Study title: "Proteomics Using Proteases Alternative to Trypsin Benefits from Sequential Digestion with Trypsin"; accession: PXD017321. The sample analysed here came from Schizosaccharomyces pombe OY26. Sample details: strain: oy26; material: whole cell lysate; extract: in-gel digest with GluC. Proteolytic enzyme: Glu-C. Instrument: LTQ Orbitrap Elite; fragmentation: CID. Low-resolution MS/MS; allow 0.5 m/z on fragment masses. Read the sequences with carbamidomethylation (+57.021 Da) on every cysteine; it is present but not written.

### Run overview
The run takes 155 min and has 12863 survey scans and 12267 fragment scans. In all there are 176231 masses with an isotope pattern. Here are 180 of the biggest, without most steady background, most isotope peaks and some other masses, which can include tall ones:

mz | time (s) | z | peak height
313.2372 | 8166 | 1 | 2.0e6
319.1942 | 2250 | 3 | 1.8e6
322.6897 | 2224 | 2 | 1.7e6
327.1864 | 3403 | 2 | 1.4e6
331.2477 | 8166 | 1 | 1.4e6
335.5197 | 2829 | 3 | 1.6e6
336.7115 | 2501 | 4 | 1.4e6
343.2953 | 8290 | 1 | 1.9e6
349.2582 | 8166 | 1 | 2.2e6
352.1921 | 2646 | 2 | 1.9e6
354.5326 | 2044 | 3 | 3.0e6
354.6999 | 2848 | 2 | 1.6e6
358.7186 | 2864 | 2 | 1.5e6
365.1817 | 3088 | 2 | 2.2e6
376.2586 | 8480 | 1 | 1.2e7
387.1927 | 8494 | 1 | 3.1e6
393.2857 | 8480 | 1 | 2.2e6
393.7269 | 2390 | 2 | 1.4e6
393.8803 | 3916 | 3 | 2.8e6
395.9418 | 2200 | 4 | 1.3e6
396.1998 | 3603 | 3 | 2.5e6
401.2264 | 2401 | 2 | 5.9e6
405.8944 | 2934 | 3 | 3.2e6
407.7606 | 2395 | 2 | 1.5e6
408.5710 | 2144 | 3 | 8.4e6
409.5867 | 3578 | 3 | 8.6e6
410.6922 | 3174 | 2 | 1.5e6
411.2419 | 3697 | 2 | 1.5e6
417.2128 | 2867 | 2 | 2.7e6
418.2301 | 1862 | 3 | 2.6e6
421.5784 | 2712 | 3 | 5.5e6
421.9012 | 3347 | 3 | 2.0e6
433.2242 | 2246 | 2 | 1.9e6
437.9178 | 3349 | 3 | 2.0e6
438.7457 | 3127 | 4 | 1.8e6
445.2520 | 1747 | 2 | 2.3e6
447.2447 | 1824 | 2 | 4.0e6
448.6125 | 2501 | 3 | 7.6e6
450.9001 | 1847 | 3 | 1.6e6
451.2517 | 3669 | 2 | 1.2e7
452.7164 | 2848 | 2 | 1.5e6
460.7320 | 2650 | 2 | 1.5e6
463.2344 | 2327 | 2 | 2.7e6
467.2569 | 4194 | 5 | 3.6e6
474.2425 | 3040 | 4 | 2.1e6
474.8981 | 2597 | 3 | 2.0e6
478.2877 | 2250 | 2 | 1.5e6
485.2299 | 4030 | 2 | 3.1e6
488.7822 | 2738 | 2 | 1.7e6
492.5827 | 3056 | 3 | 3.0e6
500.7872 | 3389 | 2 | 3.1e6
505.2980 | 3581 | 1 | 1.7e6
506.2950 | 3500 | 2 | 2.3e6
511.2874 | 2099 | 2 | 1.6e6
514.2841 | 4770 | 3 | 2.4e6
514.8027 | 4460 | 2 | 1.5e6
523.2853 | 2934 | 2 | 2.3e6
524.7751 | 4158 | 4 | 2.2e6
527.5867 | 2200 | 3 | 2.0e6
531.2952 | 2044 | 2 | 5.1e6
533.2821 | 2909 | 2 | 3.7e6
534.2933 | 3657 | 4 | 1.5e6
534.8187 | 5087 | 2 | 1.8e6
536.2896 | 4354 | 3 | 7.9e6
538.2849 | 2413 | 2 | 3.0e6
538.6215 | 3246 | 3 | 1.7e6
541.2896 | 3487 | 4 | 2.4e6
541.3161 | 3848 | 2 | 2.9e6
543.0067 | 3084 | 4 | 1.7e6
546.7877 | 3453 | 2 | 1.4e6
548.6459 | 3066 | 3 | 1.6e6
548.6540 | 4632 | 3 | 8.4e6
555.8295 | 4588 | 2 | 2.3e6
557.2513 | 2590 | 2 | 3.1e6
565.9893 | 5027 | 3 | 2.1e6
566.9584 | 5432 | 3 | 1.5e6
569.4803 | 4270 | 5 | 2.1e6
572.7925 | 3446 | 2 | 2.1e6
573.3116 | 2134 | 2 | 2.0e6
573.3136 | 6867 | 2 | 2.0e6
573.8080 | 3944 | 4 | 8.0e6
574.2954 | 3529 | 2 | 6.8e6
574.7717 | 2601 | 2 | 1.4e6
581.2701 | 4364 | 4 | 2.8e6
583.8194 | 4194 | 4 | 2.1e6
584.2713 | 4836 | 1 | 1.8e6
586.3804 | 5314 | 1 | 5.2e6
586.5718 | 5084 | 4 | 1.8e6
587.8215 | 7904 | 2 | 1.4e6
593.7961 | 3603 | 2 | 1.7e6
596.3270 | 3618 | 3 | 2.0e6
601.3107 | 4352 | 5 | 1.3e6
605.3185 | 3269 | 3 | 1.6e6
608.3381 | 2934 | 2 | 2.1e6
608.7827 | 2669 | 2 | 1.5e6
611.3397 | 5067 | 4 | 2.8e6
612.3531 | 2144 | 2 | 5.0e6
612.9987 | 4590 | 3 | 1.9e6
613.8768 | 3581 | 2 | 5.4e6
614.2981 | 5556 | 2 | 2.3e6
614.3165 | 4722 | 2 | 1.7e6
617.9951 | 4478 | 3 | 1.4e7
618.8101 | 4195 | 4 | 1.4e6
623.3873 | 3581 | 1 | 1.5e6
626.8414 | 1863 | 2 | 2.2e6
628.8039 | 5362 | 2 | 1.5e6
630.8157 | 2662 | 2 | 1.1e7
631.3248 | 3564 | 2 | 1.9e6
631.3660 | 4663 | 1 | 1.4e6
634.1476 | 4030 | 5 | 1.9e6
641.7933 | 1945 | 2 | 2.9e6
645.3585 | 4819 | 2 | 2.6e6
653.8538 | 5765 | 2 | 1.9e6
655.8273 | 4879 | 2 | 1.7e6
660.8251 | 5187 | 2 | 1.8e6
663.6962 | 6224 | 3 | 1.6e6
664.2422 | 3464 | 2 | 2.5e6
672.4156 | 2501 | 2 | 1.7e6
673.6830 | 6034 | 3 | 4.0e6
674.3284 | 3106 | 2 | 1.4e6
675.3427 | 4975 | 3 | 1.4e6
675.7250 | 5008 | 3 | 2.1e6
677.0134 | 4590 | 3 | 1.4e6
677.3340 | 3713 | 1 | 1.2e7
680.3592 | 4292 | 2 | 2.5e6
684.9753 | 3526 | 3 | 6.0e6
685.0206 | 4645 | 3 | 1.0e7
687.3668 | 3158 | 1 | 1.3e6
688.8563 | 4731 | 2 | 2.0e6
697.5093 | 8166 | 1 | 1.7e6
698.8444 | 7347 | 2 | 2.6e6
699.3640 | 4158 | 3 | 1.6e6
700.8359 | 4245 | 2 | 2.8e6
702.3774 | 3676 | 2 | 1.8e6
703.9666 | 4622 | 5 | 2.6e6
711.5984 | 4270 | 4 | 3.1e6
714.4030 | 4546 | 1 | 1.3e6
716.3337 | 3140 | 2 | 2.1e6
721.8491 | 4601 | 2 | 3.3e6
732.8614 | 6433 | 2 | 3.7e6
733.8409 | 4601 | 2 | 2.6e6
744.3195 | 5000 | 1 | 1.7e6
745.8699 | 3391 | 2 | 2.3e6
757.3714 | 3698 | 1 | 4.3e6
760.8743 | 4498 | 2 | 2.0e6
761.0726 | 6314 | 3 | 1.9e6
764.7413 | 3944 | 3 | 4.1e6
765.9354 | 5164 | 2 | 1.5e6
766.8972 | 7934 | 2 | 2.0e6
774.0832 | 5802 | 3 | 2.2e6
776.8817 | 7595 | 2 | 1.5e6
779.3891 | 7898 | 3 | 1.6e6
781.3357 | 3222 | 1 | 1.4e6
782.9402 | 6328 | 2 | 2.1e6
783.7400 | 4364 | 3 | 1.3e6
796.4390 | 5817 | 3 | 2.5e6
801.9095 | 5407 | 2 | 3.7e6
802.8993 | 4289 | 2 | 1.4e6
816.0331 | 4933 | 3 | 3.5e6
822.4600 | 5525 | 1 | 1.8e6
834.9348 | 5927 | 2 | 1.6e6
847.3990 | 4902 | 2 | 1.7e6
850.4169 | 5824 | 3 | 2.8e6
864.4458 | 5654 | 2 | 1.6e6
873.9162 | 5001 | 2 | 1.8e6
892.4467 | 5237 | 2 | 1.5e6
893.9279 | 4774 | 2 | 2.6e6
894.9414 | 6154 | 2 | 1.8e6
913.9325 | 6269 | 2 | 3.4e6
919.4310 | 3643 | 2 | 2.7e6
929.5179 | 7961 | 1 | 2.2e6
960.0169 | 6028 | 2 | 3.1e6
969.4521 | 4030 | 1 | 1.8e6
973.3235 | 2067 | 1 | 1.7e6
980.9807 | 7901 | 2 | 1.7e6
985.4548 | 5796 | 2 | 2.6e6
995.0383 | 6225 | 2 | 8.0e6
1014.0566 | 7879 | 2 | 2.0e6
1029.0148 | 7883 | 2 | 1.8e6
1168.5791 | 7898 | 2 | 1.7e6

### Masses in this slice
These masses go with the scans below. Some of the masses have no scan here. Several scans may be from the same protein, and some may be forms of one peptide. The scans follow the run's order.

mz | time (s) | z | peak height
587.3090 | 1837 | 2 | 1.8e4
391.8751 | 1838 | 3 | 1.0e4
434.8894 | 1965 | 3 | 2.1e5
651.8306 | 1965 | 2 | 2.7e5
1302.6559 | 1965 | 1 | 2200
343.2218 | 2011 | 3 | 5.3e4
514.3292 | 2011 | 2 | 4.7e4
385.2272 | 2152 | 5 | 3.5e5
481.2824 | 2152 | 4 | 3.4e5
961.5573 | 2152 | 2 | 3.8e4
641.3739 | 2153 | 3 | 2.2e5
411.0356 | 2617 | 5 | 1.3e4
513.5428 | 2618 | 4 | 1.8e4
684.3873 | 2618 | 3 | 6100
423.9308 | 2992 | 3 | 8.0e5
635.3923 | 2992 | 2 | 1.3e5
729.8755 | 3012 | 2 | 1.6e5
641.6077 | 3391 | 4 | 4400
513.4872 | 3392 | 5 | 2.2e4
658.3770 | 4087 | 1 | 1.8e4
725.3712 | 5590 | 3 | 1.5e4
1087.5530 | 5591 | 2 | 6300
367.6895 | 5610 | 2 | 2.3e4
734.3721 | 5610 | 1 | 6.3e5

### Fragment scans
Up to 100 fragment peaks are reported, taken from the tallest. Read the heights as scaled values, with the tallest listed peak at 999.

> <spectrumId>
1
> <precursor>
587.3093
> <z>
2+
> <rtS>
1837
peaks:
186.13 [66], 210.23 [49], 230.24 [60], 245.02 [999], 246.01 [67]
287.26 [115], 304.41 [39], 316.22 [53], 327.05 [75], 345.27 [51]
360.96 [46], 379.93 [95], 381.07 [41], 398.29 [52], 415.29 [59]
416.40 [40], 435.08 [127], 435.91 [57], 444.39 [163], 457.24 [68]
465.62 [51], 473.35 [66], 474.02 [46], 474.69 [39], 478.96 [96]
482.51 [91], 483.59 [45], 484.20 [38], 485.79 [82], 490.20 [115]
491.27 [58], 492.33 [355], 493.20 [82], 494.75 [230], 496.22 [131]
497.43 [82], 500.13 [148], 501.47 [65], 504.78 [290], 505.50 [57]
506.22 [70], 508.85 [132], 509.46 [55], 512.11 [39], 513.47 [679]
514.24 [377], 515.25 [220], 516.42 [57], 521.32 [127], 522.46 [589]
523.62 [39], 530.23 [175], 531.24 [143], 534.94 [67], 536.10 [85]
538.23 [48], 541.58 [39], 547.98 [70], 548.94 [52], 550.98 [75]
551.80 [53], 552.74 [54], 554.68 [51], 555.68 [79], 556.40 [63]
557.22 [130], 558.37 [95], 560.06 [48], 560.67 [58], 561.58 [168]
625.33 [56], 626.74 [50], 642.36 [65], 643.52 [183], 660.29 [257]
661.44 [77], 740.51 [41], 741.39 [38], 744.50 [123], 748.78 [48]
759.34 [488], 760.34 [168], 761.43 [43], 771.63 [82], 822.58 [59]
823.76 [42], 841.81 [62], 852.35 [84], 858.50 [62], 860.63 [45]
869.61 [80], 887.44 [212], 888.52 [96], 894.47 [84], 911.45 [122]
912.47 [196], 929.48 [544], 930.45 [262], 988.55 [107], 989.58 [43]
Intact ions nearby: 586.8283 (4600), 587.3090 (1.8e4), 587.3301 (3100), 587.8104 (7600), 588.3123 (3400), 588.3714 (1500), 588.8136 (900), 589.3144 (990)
Annotated peaks:
- 245.02: y2
- 316.22: y3
- 531.24: y5
- 660.29: y6
- 759.34: y7
- 887.44: y8
- 444.39: y8++
- 988.55: y9
- 494.75: y9++
- 530.23: y10++
- 186.13: b2
- 415.29: b4
- 858.50: b8
- 929.48: b9
- 642.36: y6-H2O
- 496.22: b5-H2O
- 625.33: b6-H2O
- 911.45: b9-H2O
- 912.47: b9-NH3
- 661.44: y6 isotope
- 760.34: y7 isotope
- 888.52: y8 isotope
- 930.45: b9 isotope
- 989.58: y9 isotope
Sequence: NATKVEKSAPE
Probability correct: 0.99
Protein: Ribosome-associated protein oga1 (oga1, O42914)

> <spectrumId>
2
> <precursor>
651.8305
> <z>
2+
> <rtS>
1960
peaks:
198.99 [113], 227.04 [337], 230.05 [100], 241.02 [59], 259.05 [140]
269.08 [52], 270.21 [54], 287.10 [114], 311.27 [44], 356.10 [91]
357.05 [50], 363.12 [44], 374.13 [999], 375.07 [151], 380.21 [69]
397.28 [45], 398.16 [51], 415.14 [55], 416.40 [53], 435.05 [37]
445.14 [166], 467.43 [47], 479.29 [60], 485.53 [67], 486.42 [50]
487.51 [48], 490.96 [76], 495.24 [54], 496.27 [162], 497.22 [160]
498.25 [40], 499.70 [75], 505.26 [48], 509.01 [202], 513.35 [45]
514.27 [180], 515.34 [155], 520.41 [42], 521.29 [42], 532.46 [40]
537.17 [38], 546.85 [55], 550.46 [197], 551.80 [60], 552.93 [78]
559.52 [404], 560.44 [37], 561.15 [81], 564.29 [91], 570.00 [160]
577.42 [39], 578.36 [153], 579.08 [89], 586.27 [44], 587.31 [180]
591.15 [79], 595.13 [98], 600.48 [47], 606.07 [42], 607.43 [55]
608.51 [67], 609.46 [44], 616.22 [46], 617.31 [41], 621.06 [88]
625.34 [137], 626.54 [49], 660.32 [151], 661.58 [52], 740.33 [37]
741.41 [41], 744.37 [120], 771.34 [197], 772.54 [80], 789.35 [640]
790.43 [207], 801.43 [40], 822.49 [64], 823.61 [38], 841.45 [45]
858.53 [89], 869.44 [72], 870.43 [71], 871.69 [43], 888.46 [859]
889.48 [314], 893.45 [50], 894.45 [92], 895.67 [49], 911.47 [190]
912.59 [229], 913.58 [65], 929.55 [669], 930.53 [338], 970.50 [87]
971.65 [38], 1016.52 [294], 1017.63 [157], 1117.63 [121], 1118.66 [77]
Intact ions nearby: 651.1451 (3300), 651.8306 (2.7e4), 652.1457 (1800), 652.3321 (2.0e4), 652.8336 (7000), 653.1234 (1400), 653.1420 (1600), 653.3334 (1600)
Relative to scan 1, the neutral mass is about 129.04 Da heavier. The peaks in common include scan 1's b4, b8 and b9. Shifted by that mass: that scan's y2 to 374.13 (y3 here), y3 to 445.14 (y4 here), y5 to 660.32 (y6 here), y6 to 789.35 (y7 here), y7 to 888.46 (y8 here).
Annotated peaks:
- 374.13: y3
- 445.14: y4
- 660.32: y6
- 789.35: y7
- 888.46: y8
- 1016.52: y9
- 509.01: y9++
- 1117.63: y10
- 559.52: y10++
- 287.10: b3
- 415.14: b4
- 514.27: b5
- 858.53: b8
- 929.55: b9
- 578.36: b11++
- 356.10: y3-H2O
- 550.46: y10-H2O++
- 269.08: b3-H2O
- 397.28: b4-H2O
- 398.16: b4-NH3
- 496.27: b5-H2O
- 625.34: b6-H2O
- 841.45: b8-NH3
- 911.47: b9-H2O
- 259.05: a3 or y2-H2O
- 771.34: b7 or y7-H2O
- 375.07: y3 isotope
- 790.43: y7 isotope
- 889.48: y8 isotope
- 930.53: b9 isotope
- 1017.63: y9 isotope
- 1118.66: y10 isotope
Sequence: NATKVEKSAPEE
Probability correct: 0.99
Protein: Ribosome-associated protein oga1 (oga1, O42914)

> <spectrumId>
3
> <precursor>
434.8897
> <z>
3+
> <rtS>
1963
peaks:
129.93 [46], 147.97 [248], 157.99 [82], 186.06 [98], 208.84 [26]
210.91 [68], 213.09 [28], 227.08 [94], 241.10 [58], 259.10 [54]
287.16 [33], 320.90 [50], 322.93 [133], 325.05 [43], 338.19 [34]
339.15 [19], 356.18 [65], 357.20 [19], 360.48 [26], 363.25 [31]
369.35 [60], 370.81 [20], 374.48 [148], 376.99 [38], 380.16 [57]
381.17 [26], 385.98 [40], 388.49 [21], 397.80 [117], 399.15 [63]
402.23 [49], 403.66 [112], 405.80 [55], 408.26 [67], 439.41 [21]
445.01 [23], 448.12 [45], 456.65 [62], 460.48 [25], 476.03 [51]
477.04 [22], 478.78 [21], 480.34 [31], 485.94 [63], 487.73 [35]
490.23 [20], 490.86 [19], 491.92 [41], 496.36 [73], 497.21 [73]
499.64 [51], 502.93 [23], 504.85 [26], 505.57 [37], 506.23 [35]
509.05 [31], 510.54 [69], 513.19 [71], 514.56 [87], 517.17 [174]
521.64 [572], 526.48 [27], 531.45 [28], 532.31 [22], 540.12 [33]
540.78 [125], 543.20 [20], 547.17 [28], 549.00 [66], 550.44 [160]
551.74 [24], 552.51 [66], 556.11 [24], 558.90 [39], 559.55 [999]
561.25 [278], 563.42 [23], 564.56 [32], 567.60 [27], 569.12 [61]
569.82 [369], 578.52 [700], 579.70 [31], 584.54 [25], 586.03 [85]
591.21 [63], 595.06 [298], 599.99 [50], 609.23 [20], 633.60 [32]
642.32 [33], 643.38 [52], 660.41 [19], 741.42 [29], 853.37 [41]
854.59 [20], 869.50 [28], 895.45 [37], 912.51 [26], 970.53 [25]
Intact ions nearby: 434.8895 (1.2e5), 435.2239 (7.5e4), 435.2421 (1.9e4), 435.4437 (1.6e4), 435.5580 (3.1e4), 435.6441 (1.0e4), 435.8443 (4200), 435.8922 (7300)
The same neutral mass as scan 2, in a different charge state and at about the same time. Recurring here: that scan's b11++, y3, y6 and y10++.
Annotated peaks:
- 147.97: y1
- 374.48: y3
- 660.41: y6
- 559.55: y10++
- 595.06: y11++
- 186.06: b2
- 578.52: b11++
- 550.44: y10-H2O++
- 586.03: y11-H2O++
- 157.99: a2
Sequence: NATKVEKSAPEE
Probability correct: 0.99
Protein: Ribosome-associated protein oga1 (oga1, O42914)

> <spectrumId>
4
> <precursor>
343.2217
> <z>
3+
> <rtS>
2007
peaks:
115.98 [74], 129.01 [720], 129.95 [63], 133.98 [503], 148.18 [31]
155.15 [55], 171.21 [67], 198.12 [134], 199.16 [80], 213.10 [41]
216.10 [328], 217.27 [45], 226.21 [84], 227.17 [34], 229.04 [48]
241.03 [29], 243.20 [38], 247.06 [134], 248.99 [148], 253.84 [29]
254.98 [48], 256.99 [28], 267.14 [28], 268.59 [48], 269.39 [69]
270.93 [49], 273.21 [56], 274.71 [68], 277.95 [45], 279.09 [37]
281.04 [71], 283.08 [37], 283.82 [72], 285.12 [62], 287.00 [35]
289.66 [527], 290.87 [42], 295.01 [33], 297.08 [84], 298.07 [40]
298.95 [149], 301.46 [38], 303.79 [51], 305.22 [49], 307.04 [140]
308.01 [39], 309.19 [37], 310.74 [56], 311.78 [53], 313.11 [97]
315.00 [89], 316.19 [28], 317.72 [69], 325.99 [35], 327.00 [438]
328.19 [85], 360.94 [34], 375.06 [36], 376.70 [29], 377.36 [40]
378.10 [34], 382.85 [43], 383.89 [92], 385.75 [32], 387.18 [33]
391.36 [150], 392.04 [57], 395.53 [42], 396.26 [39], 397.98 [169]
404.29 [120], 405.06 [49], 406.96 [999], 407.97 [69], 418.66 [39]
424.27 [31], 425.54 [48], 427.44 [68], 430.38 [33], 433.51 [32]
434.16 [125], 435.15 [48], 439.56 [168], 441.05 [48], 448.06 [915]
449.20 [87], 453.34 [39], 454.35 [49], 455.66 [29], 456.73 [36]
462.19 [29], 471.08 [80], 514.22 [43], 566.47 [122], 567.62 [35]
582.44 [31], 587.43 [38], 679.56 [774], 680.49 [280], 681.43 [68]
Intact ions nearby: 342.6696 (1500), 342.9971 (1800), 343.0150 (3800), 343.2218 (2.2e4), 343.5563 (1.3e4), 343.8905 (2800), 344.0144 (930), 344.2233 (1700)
Annotated peaks:
- 133.98: y1
- 247.06: y2
- 406.96: y7++
- 216.10: b2
- 313.11: b3
- 391.36: b7++
- 448.06: b8++
- 298.95: b8+++
- 198.12: b2-H2O
Sequence: SKPKKVLLD
Probability correct: 0.99
Protein: Ribosome-associated protein oga1 (oga1, O42914)

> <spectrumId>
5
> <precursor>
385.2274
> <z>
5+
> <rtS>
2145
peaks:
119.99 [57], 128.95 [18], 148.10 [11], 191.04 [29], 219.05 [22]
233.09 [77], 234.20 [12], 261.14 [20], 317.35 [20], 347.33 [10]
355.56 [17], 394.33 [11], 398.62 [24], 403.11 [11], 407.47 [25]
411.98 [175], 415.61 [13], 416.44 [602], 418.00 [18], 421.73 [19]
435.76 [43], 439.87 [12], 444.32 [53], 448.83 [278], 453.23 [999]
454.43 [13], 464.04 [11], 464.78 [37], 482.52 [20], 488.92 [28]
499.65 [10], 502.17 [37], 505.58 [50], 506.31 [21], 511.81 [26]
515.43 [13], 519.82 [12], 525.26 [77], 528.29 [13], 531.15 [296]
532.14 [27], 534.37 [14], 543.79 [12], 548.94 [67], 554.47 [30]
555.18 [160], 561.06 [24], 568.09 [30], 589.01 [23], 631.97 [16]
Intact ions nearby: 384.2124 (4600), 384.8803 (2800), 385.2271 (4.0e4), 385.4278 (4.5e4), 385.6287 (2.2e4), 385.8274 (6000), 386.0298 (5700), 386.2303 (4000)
Annotated peaks:
- 488.92: y9++
- 568.09: y11++
- 531.15: y15+++
- 261.14: b2
- 233.09: a2
- 119.99: imm(F)
Sequence: LFASLKKSASQKKSAAKE
Probability correct: 0.99
Protein: Ribosome-associated protein oga1 (oga1, O42914)

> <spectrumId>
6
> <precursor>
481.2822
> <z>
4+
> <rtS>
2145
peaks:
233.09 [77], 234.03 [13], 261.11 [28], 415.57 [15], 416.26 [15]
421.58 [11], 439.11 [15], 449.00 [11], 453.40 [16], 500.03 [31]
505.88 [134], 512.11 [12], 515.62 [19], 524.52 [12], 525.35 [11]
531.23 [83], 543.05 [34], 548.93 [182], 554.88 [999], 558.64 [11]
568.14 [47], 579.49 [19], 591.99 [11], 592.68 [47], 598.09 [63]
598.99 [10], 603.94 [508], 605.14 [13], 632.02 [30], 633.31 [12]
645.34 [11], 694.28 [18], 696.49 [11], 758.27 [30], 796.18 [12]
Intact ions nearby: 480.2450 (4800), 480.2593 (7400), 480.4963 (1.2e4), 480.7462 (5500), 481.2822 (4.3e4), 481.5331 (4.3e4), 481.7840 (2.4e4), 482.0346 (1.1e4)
Same neutral mass as scan 5, in a different charge state and at about the same time. Recurring here: scan 5's b2, y11++ and y15+++.
Annotated peaks:
- 568.14: y11++
- 632.02: y12++
- 531.23: y15+++
- 554.88: y16+++
- 603.94: y17+++
- 261.11: b2
- 592.68: b17+++
- 548.93: y16-H2O+++
- 233.09: a2
Sequence: LFASLKKSASQKKSAAKE
Probability correct: 0.90
Protein: Ribosome-associated protein oga1 (oga1, O42914)

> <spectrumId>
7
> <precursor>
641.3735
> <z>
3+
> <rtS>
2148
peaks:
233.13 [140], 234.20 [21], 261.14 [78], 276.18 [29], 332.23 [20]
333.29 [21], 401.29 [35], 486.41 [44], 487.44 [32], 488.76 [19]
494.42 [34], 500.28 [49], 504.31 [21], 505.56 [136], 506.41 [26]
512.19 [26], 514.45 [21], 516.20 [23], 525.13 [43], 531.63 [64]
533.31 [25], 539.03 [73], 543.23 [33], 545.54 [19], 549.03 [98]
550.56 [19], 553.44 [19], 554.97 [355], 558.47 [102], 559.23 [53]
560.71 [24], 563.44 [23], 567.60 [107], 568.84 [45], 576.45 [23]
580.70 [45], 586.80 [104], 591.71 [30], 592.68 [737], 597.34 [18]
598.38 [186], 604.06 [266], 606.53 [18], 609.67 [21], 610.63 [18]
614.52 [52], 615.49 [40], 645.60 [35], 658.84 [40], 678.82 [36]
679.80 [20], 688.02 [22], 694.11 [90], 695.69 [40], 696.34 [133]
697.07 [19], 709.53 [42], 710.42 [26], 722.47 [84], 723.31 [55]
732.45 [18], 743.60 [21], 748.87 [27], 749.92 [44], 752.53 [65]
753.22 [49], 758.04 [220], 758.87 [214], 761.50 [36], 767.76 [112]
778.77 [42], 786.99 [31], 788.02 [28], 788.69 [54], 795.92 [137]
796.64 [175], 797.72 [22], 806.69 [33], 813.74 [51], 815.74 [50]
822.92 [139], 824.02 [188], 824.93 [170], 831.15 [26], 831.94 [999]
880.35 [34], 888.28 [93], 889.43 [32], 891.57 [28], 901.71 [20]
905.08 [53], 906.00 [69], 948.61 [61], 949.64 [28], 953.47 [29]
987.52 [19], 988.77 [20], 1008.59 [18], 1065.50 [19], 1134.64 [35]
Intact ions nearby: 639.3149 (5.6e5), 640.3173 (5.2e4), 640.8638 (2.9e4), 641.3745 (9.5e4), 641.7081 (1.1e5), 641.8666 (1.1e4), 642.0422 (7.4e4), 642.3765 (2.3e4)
Same neutral mass as scan 6, at another charge and at about the same time. The peaks in common include scan 6's b2, b17+++, y16+++ and y17+++.
Annotated peaks:
- 276.18: y2
- 761.50: y7
- 1134.64: y11
- 567.60: y11++
- 696.34: y13++
- 795.92: y15++
- 831.94: y16++
- 554.97: y16+++
- 905.08: y17++
- 604.06: y17+++
- 261.14: b2
- 332.23: b3
- 824.02: b16++
- 888.28: b17++
- 592.68: b17+++
- 233.13: a2
- 822.92: y16-NH3++ or y16-H2O++
Sequence: LFASLKKSASQKKSAAKE
Probability correct: 0.99
Protein: Ribosome-associated protein oga1 (oga1, O42914)

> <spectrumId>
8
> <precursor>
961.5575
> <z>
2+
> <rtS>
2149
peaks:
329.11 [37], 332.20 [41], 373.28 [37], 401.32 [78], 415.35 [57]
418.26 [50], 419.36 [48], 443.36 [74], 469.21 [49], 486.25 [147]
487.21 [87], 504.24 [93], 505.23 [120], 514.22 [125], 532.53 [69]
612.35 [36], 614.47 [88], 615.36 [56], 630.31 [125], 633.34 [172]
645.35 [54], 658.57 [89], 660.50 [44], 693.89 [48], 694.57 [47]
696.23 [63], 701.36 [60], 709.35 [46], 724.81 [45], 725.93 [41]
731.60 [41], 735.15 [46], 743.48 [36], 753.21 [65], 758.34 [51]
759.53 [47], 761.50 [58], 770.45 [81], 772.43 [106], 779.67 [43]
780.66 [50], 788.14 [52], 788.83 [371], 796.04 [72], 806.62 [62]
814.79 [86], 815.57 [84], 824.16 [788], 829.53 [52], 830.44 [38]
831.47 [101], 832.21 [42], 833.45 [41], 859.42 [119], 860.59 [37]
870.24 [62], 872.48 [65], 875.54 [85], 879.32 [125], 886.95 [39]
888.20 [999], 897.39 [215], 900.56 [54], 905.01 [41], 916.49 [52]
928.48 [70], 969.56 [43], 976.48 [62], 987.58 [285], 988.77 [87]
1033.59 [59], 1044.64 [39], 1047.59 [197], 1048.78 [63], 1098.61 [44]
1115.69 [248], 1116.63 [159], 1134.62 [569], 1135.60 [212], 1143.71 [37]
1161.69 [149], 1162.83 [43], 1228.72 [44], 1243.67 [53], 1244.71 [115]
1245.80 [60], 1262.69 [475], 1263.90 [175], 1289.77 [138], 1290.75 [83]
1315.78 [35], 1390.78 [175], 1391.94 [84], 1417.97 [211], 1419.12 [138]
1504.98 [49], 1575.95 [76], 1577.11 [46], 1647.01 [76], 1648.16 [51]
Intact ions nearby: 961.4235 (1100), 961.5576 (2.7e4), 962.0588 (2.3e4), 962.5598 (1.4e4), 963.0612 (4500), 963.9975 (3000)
The same neutral mass as scan 7, in a different charge state and at about the same time. Recurring here: that scan's b3, b16++, b17++, y7, y11, y15++, y16++ and y17++.
Annotated peaks:
- 418.26: y4
- 505.23: y5
- 633.34: y6
- 761.50: y7
- 976.48: y9
- 1047.59: y10
- 1134.62: y11
- 1262.69: y12
- 1390.78: y13
- 796.04: y15++
- 831.47: y16++
- 905.01: y17++
- 332.20: b3
- 660.50: b6
- 875.54: b8
- 1033.59: b10
- 1161.69: b11
- 1289.77: b12
- 1417.97: b13
- 1504.98: b14
- 1575.95: b15
- 788.83: b15++
- 1647.01: b16
- 824.16: b16++
- 888.20: b17++
- 329.11: y3-H2O
- 872.48: y8-NH3
- 1244.71: y12-H2O
- 514.22: b5-H2O
- 770.45: b7-H2O
- 928.48: b9-H2O
- 1143.71: b11-H2O
- 504.24: a5
- 1048.78: y10 isotope
- 1135.60: y11 isotope
- 1162.83: b11 isotope
- 1245.80: y12-H2O isotope
- 1290.75: b12 isotope
- 1391.94: y13 isotope
- 1419.12: b13 isotope
- 1577.11: b15 isotope
- 1648.16: b16 isotope
Sequence: LFASLKKSASQKKSAAKE
Probability correct: 0.99
Protein: Ribosome-associated protein oga1 (oga1, O42914)

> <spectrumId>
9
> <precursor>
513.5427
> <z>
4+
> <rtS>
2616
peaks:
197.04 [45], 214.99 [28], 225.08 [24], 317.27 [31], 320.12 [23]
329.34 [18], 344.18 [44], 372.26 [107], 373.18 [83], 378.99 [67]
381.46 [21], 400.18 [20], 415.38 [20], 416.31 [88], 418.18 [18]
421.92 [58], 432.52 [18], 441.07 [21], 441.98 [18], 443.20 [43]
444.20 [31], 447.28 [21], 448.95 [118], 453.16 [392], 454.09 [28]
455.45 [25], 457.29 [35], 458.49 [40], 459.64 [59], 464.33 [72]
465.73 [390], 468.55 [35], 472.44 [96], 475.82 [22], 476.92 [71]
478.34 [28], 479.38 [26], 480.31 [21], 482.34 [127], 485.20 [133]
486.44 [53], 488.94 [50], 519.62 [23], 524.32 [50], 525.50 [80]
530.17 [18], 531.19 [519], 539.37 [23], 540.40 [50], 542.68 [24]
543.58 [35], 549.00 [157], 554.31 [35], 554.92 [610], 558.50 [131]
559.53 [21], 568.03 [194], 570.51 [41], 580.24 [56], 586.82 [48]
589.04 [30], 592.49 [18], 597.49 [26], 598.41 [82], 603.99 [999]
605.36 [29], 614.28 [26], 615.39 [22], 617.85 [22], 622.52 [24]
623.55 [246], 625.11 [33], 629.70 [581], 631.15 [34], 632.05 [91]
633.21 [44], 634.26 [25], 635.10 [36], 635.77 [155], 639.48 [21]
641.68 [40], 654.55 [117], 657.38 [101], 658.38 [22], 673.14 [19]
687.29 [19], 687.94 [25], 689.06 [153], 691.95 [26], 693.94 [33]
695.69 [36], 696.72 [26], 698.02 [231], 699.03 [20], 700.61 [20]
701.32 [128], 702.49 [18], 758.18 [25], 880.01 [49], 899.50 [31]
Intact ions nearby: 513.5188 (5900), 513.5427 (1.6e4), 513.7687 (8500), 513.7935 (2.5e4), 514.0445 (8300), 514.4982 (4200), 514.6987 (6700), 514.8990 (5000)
Relative to scan 6, the neutral mass is about 129.04 Da heavier. The peaks in common include that scan's y11++, y12++, y15+++, y16+++ and y17+++.
Annotated peaks:
- 568.03: y11++
- 632.05: y12++
- 531.19: y15+++
- 554.92: y16+++
- 603.99: y17+++
- 372.26: b3-H2O
Sequence: ELFASLKKSASQKKSAAKE
Probability correct: 0.98
Protein: Ribosome-associated protein oga1 (oga1, O42914)

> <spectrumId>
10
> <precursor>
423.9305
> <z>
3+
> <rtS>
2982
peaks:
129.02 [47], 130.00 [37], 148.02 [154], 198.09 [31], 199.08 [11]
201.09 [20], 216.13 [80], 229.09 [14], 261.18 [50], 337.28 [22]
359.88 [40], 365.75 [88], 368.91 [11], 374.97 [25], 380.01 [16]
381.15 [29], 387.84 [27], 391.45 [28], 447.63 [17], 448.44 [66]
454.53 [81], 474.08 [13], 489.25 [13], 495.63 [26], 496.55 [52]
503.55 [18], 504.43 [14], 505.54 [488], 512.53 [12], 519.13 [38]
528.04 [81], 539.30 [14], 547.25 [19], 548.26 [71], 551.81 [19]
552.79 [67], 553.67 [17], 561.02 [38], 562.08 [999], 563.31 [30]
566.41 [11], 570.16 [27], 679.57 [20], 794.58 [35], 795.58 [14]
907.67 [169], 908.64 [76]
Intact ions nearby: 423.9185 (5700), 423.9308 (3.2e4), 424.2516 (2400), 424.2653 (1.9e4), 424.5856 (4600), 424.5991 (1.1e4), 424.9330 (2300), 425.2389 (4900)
Compared with scan 4, this peptide measures about 242.13 Da heavier. Shared peaks include that scan's b2 and b7++. Moved by the same mass, divided by the ion's charge: scan 4's y7++ to 528.04 (y9++ here).
Annotated peaks:
- 148.02: y1
- 261.18: y2
- 528.04: y9++
- 216.13: b2
- 391.45: b7++
- 505.54: b9++
- 562.08: b10++
- 198.09: b2-H2O
Sequence: SKPKKVLLDIE
Probability correct: 0.99
Protein: Ribosome-associated protein oga1 (oga1, O42914)

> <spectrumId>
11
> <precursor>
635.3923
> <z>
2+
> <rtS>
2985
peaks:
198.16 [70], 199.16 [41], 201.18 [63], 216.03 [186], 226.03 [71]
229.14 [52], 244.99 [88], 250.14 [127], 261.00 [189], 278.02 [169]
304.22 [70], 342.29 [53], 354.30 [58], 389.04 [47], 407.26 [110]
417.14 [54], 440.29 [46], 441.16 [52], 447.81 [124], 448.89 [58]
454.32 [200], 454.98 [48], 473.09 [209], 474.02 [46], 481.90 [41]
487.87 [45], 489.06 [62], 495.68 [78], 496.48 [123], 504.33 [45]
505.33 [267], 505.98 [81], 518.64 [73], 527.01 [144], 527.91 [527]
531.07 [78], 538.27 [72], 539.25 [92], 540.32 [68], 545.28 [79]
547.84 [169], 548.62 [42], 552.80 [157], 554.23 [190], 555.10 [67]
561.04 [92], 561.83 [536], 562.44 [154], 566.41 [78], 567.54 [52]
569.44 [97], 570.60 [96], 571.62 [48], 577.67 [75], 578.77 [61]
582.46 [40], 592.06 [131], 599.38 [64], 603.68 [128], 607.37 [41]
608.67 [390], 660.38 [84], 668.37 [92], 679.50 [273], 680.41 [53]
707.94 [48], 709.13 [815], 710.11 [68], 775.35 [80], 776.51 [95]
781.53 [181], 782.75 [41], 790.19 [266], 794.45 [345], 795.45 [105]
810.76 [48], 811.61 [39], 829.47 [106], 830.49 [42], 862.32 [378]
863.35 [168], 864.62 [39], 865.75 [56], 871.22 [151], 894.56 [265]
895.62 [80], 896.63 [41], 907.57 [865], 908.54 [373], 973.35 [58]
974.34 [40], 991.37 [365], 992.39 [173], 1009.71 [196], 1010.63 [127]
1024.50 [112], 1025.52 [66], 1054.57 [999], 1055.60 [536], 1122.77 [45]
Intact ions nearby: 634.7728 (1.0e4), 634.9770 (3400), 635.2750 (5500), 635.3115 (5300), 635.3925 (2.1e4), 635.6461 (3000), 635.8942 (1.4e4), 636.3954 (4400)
The same neutral mass as scan 10, in a different charge state and at about the same time. The peaks in common include scan 10's b2, b10++, y2 and y9++.
Annotated peaks:
- 261.00: y2
- 489.06: y4
- 829.47: y7
- 1054.57: y9
- 527.91: y9++
- 592.06: y10++
- 216.03: b2
- 441.16: b4
- 569.44: b5
- 668.37: b6
- 781.53: b7
- 894.56: b8
- 1009.71: b9
- 1122.77: b10
- 561.83: b10++
- 198.16: b2-H2O
- 830.49: y7 isotope
- 895.62: b8 isotope
- 1010.63: b9 isotope
- 1055.60: y9 isotope
Sequence: SKPKKVLLDIE
Probability correct: 0.99
Protein: Ribosome-associated protein oga1 (oga1, O42914)

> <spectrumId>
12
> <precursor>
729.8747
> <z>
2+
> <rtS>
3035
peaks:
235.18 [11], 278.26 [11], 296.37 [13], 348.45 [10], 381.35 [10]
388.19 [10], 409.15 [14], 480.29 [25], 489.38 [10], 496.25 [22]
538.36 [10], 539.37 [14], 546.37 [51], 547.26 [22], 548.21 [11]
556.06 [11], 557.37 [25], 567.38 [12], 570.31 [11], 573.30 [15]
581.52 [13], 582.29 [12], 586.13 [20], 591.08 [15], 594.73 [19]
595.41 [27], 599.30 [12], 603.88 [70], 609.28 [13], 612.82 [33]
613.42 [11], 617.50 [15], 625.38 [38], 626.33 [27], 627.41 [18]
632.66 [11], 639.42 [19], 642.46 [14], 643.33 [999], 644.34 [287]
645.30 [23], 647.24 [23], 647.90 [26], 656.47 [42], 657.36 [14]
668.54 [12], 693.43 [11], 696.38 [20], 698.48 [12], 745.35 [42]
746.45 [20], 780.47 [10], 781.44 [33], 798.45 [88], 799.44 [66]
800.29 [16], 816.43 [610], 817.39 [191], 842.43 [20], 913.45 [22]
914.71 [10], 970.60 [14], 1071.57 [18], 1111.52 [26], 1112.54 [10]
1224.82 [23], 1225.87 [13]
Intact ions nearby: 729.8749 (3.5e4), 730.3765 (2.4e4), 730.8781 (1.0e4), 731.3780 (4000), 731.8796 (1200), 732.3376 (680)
Annotated peaks:
- 546.37: y5
- 643.33: y6
- 745.35: b7
- 816.43: b8
- 913.45: b9
- 1111.52: b11
- 1224.82: b12
- 612.82: b12++
- 656.47: b13++
- 625.38: y6-H2O
- 798.45: b8-H2O
- 547.26: y5 isotope
- 644.34: y6 isotope
- 746.45: b7 isotope
- 817.39: b8 isotope
- 1112.54: b11 isotope
- 1225.87: b12 isotope
Sequence: TASKTQQAPPTLSE
Probability correct: 0.99
Protein: Ribosome-associated protein oga1 (oga1, O42914)

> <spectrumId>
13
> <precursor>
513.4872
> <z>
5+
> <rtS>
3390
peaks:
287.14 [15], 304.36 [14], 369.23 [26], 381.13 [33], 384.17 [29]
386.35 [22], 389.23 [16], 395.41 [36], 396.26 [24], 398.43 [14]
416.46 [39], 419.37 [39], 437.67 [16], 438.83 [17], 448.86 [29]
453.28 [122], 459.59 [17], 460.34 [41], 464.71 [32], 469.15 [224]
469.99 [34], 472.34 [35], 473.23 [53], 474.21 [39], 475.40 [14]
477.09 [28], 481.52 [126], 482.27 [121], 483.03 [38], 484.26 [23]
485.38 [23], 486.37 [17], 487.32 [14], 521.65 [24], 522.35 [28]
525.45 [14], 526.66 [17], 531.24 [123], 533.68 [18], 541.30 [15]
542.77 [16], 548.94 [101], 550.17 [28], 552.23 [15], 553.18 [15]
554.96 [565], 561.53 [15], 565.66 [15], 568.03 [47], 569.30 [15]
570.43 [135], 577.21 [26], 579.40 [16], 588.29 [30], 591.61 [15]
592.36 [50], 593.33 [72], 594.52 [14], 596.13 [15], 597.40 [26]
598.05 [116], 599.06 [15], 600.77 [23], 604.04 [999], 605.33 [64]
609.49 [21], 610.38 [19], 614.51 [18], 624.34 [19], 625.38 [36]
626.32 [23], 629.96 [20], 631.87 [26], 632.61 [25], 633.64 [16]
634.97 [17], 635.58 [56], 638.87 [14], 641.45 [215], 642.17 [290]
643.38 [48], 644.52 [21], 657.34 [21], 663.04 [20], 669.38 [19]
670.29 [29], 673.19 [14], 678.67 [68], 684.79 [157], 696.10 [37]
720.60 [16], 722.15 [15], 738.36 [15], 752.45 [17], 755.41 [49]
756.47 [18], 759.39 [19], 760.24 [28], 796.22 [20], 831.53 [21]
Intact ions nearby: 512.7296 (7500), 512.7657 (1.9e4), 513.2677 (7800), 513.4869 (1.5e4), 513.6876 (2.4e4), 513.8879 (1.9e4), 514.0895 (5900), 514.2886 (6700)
Annotated peaks:
- 554.96: y16+++
- 604.04: y17+++
- 641.45: y18+++
- 684.79: y19+++
- 384.17: b4
- 642.17: b6
- 755.41: b7
- 531.24: y15+++ or b10++
- 756.47: b7 isotope
Sequence: KSAPEELFASLKKSASQKKSAAKE
Probability correct: 0.95
Protein: Ribosome-associated protein oga1 (oga1, O42914)

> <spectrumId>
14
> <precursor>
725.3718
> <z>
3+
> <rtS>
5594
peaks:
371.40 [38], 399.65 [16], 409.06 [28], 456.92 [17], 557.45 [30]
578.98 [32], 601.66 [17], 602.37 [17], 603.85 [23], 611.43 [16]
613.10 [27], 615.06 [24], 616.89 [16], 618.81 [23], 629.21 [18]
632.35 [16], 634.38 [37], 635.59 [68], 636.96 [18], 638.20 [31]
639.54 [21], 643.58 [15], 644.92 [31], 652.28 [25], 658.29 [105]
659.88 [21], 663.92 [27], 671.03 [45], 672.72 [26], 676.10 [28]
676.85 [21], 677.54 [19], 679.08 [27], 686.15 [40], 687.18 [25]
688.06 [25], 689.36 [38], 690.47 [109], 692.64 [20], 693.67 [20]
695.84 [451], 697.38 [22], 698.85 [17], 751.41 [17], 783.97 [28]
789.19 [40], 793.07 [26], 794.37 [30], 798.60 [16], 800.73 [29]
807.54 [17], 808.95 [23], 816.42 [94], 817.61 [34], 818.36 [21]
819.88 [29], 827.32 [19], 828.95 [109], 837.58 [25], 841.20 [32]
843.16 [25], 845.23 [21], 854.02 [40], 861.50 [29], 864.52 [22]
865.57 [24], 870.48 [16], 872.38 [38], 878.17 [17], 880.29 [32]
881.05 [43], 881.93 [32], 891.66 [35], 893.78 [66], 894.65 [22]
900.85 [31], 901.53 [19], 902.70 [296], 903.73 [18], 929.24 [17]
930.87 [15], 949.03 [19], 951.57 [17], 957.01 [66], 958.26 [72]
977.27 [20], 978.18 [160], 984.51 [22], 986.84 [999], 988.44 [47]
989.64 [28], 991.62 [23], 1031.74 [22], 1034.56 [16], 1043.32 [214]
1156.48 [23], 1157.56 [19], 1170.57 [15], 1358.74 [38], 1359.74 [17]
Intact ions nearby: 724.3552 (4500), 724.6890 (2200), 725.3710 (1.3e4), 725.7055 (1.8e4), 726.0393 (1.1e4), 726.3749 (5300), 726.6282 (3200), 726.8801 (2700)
Annotated peaks:
- 1358.74: y13
- 958.26: y18++
- 816.42: b8
- 828.95: b16++
- 902.70: b17++
- 986.84: b19++
- 1043.32: b20++
- 695.84: b20+++
- 817.61: b8 isotope
- 1359.74: y13 isotope
Sequence: TASKTQQAPPTLSETDFPALA
Probability correct: 0.90
Protein: Ribosome-associated protein oga1 (oga1, O42914)

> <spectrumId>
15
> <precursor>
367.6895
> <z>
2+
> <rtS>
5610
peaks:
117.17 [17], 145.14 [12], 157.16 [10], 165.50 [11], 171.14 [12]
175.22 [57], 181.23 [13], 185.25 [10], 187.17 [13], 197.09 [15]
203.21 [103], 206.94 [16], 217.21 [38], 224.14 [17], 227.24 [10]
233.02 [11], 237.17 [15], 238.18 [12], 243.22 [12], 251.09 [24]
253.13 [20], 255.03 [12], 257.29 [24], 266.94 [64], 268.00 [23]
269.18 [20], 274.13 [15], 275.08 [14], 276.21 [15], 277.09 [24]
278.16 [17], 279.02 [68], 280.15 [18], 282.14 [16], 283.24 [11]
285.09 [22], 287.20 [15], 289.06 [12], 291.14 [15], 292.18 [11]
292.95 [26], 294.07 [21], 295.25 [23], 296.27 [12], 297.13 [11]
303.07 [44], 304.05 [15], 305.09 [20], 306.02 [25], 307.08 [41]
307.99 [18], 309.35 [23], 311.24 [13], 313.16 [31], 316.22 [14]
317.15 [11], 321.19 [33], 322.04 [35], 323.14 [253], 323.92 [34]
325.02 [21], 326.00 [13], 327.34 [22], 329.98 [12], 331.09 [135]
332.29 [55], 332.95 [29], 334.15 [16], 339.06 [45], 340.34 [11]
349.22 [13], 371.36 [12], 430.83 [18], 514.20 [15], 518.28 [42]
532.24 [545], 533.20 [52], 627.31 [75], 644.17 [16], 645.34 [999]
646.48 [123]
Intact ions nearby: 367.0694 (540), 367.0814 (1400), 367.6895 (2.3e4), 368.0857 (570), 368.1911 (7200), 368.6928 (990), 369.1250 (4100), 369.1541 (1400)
Annotated peaks:
- 203.21: y2
- 518.28: y5
- 217.21: b2
- 532.24: b5
- 645.34: b6
- 627.31: b6-H2O
- 533.20: b5 isotope
- 646.48: b6 isotope
Sequence: TDFPALA
Probability correct: 0.90
Protein: Ribosome-associated protein oga1 (oga1, O42914)

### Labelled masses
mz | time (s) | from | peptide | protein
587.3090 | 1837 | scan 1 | NATKVEKSAPE | oga1
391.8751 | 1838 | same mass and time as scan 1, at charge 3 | NATKVEKSAPE | oga1
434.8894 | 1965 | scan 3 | NATKVEKSAPEE | oga1
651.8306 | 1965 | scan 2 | NATKVEKSAPEE | oga1
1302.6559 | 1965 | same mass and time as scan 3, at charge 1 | NATKVEKSAPEE | oga1
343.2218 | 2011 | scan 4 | SKPKKVLLD | oga1
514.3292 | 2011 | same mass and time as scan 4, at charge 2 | SKPKKVLLD | oga1
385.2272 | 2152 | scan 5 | LFASLKKSASQKKSAAKE | oga1
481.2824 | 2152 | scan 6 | LFASLKKSASQKKSAAKE | oga1
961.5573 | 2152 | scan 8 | LFASLKKSASQKKSAAKE | oga1
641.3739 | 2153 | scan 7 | LFASLKKSASQKKSAAKE | oga1
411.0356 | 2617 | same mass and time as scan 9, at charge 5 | ELFASLKKSASQKKSAAKE | oga1
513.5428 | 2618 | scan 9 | ELFASLKKSASQKKSAAKE | oga1
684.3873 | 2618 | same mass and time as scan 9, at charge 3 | ELFASLKKSASQKKSAAKE | oga1
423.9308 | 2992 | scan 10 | SKPKKVLLDIE | oga1
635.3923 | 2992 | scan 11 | SKPKKVLLDIE | oga1
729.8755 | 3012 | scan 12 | TASKTQQAPPTLSE | oga1
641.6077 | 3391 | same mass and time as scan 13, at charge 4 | KSAPEELFASLKKSASQKKSAAKE | oga1
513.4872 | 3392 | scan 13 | KSAPEELFASLKKSASQKKSAAKE | oga1
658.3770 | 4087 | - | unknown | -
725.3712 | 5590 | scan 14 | TASKTQQAPPTLSETDFPALA | oga1
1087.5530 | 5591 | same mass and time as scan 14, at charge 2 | TASKTQQAPPTLSETDFPALA | oga1
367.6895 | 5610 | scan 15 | TDFPALA | oga1
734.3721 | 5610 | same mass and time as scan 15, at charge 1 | TDFPALA | oga1

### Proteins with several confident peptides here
- Scans 1, 2, 3, 4, 5, 6, 7, 8, 9, 10, 11, 12, 13, 14 and 15: 10 peptides of Ribosome-associated protein oga1 (oga1, O42914). These scans cover residues 200-240 and 264-284 of its 284 residues.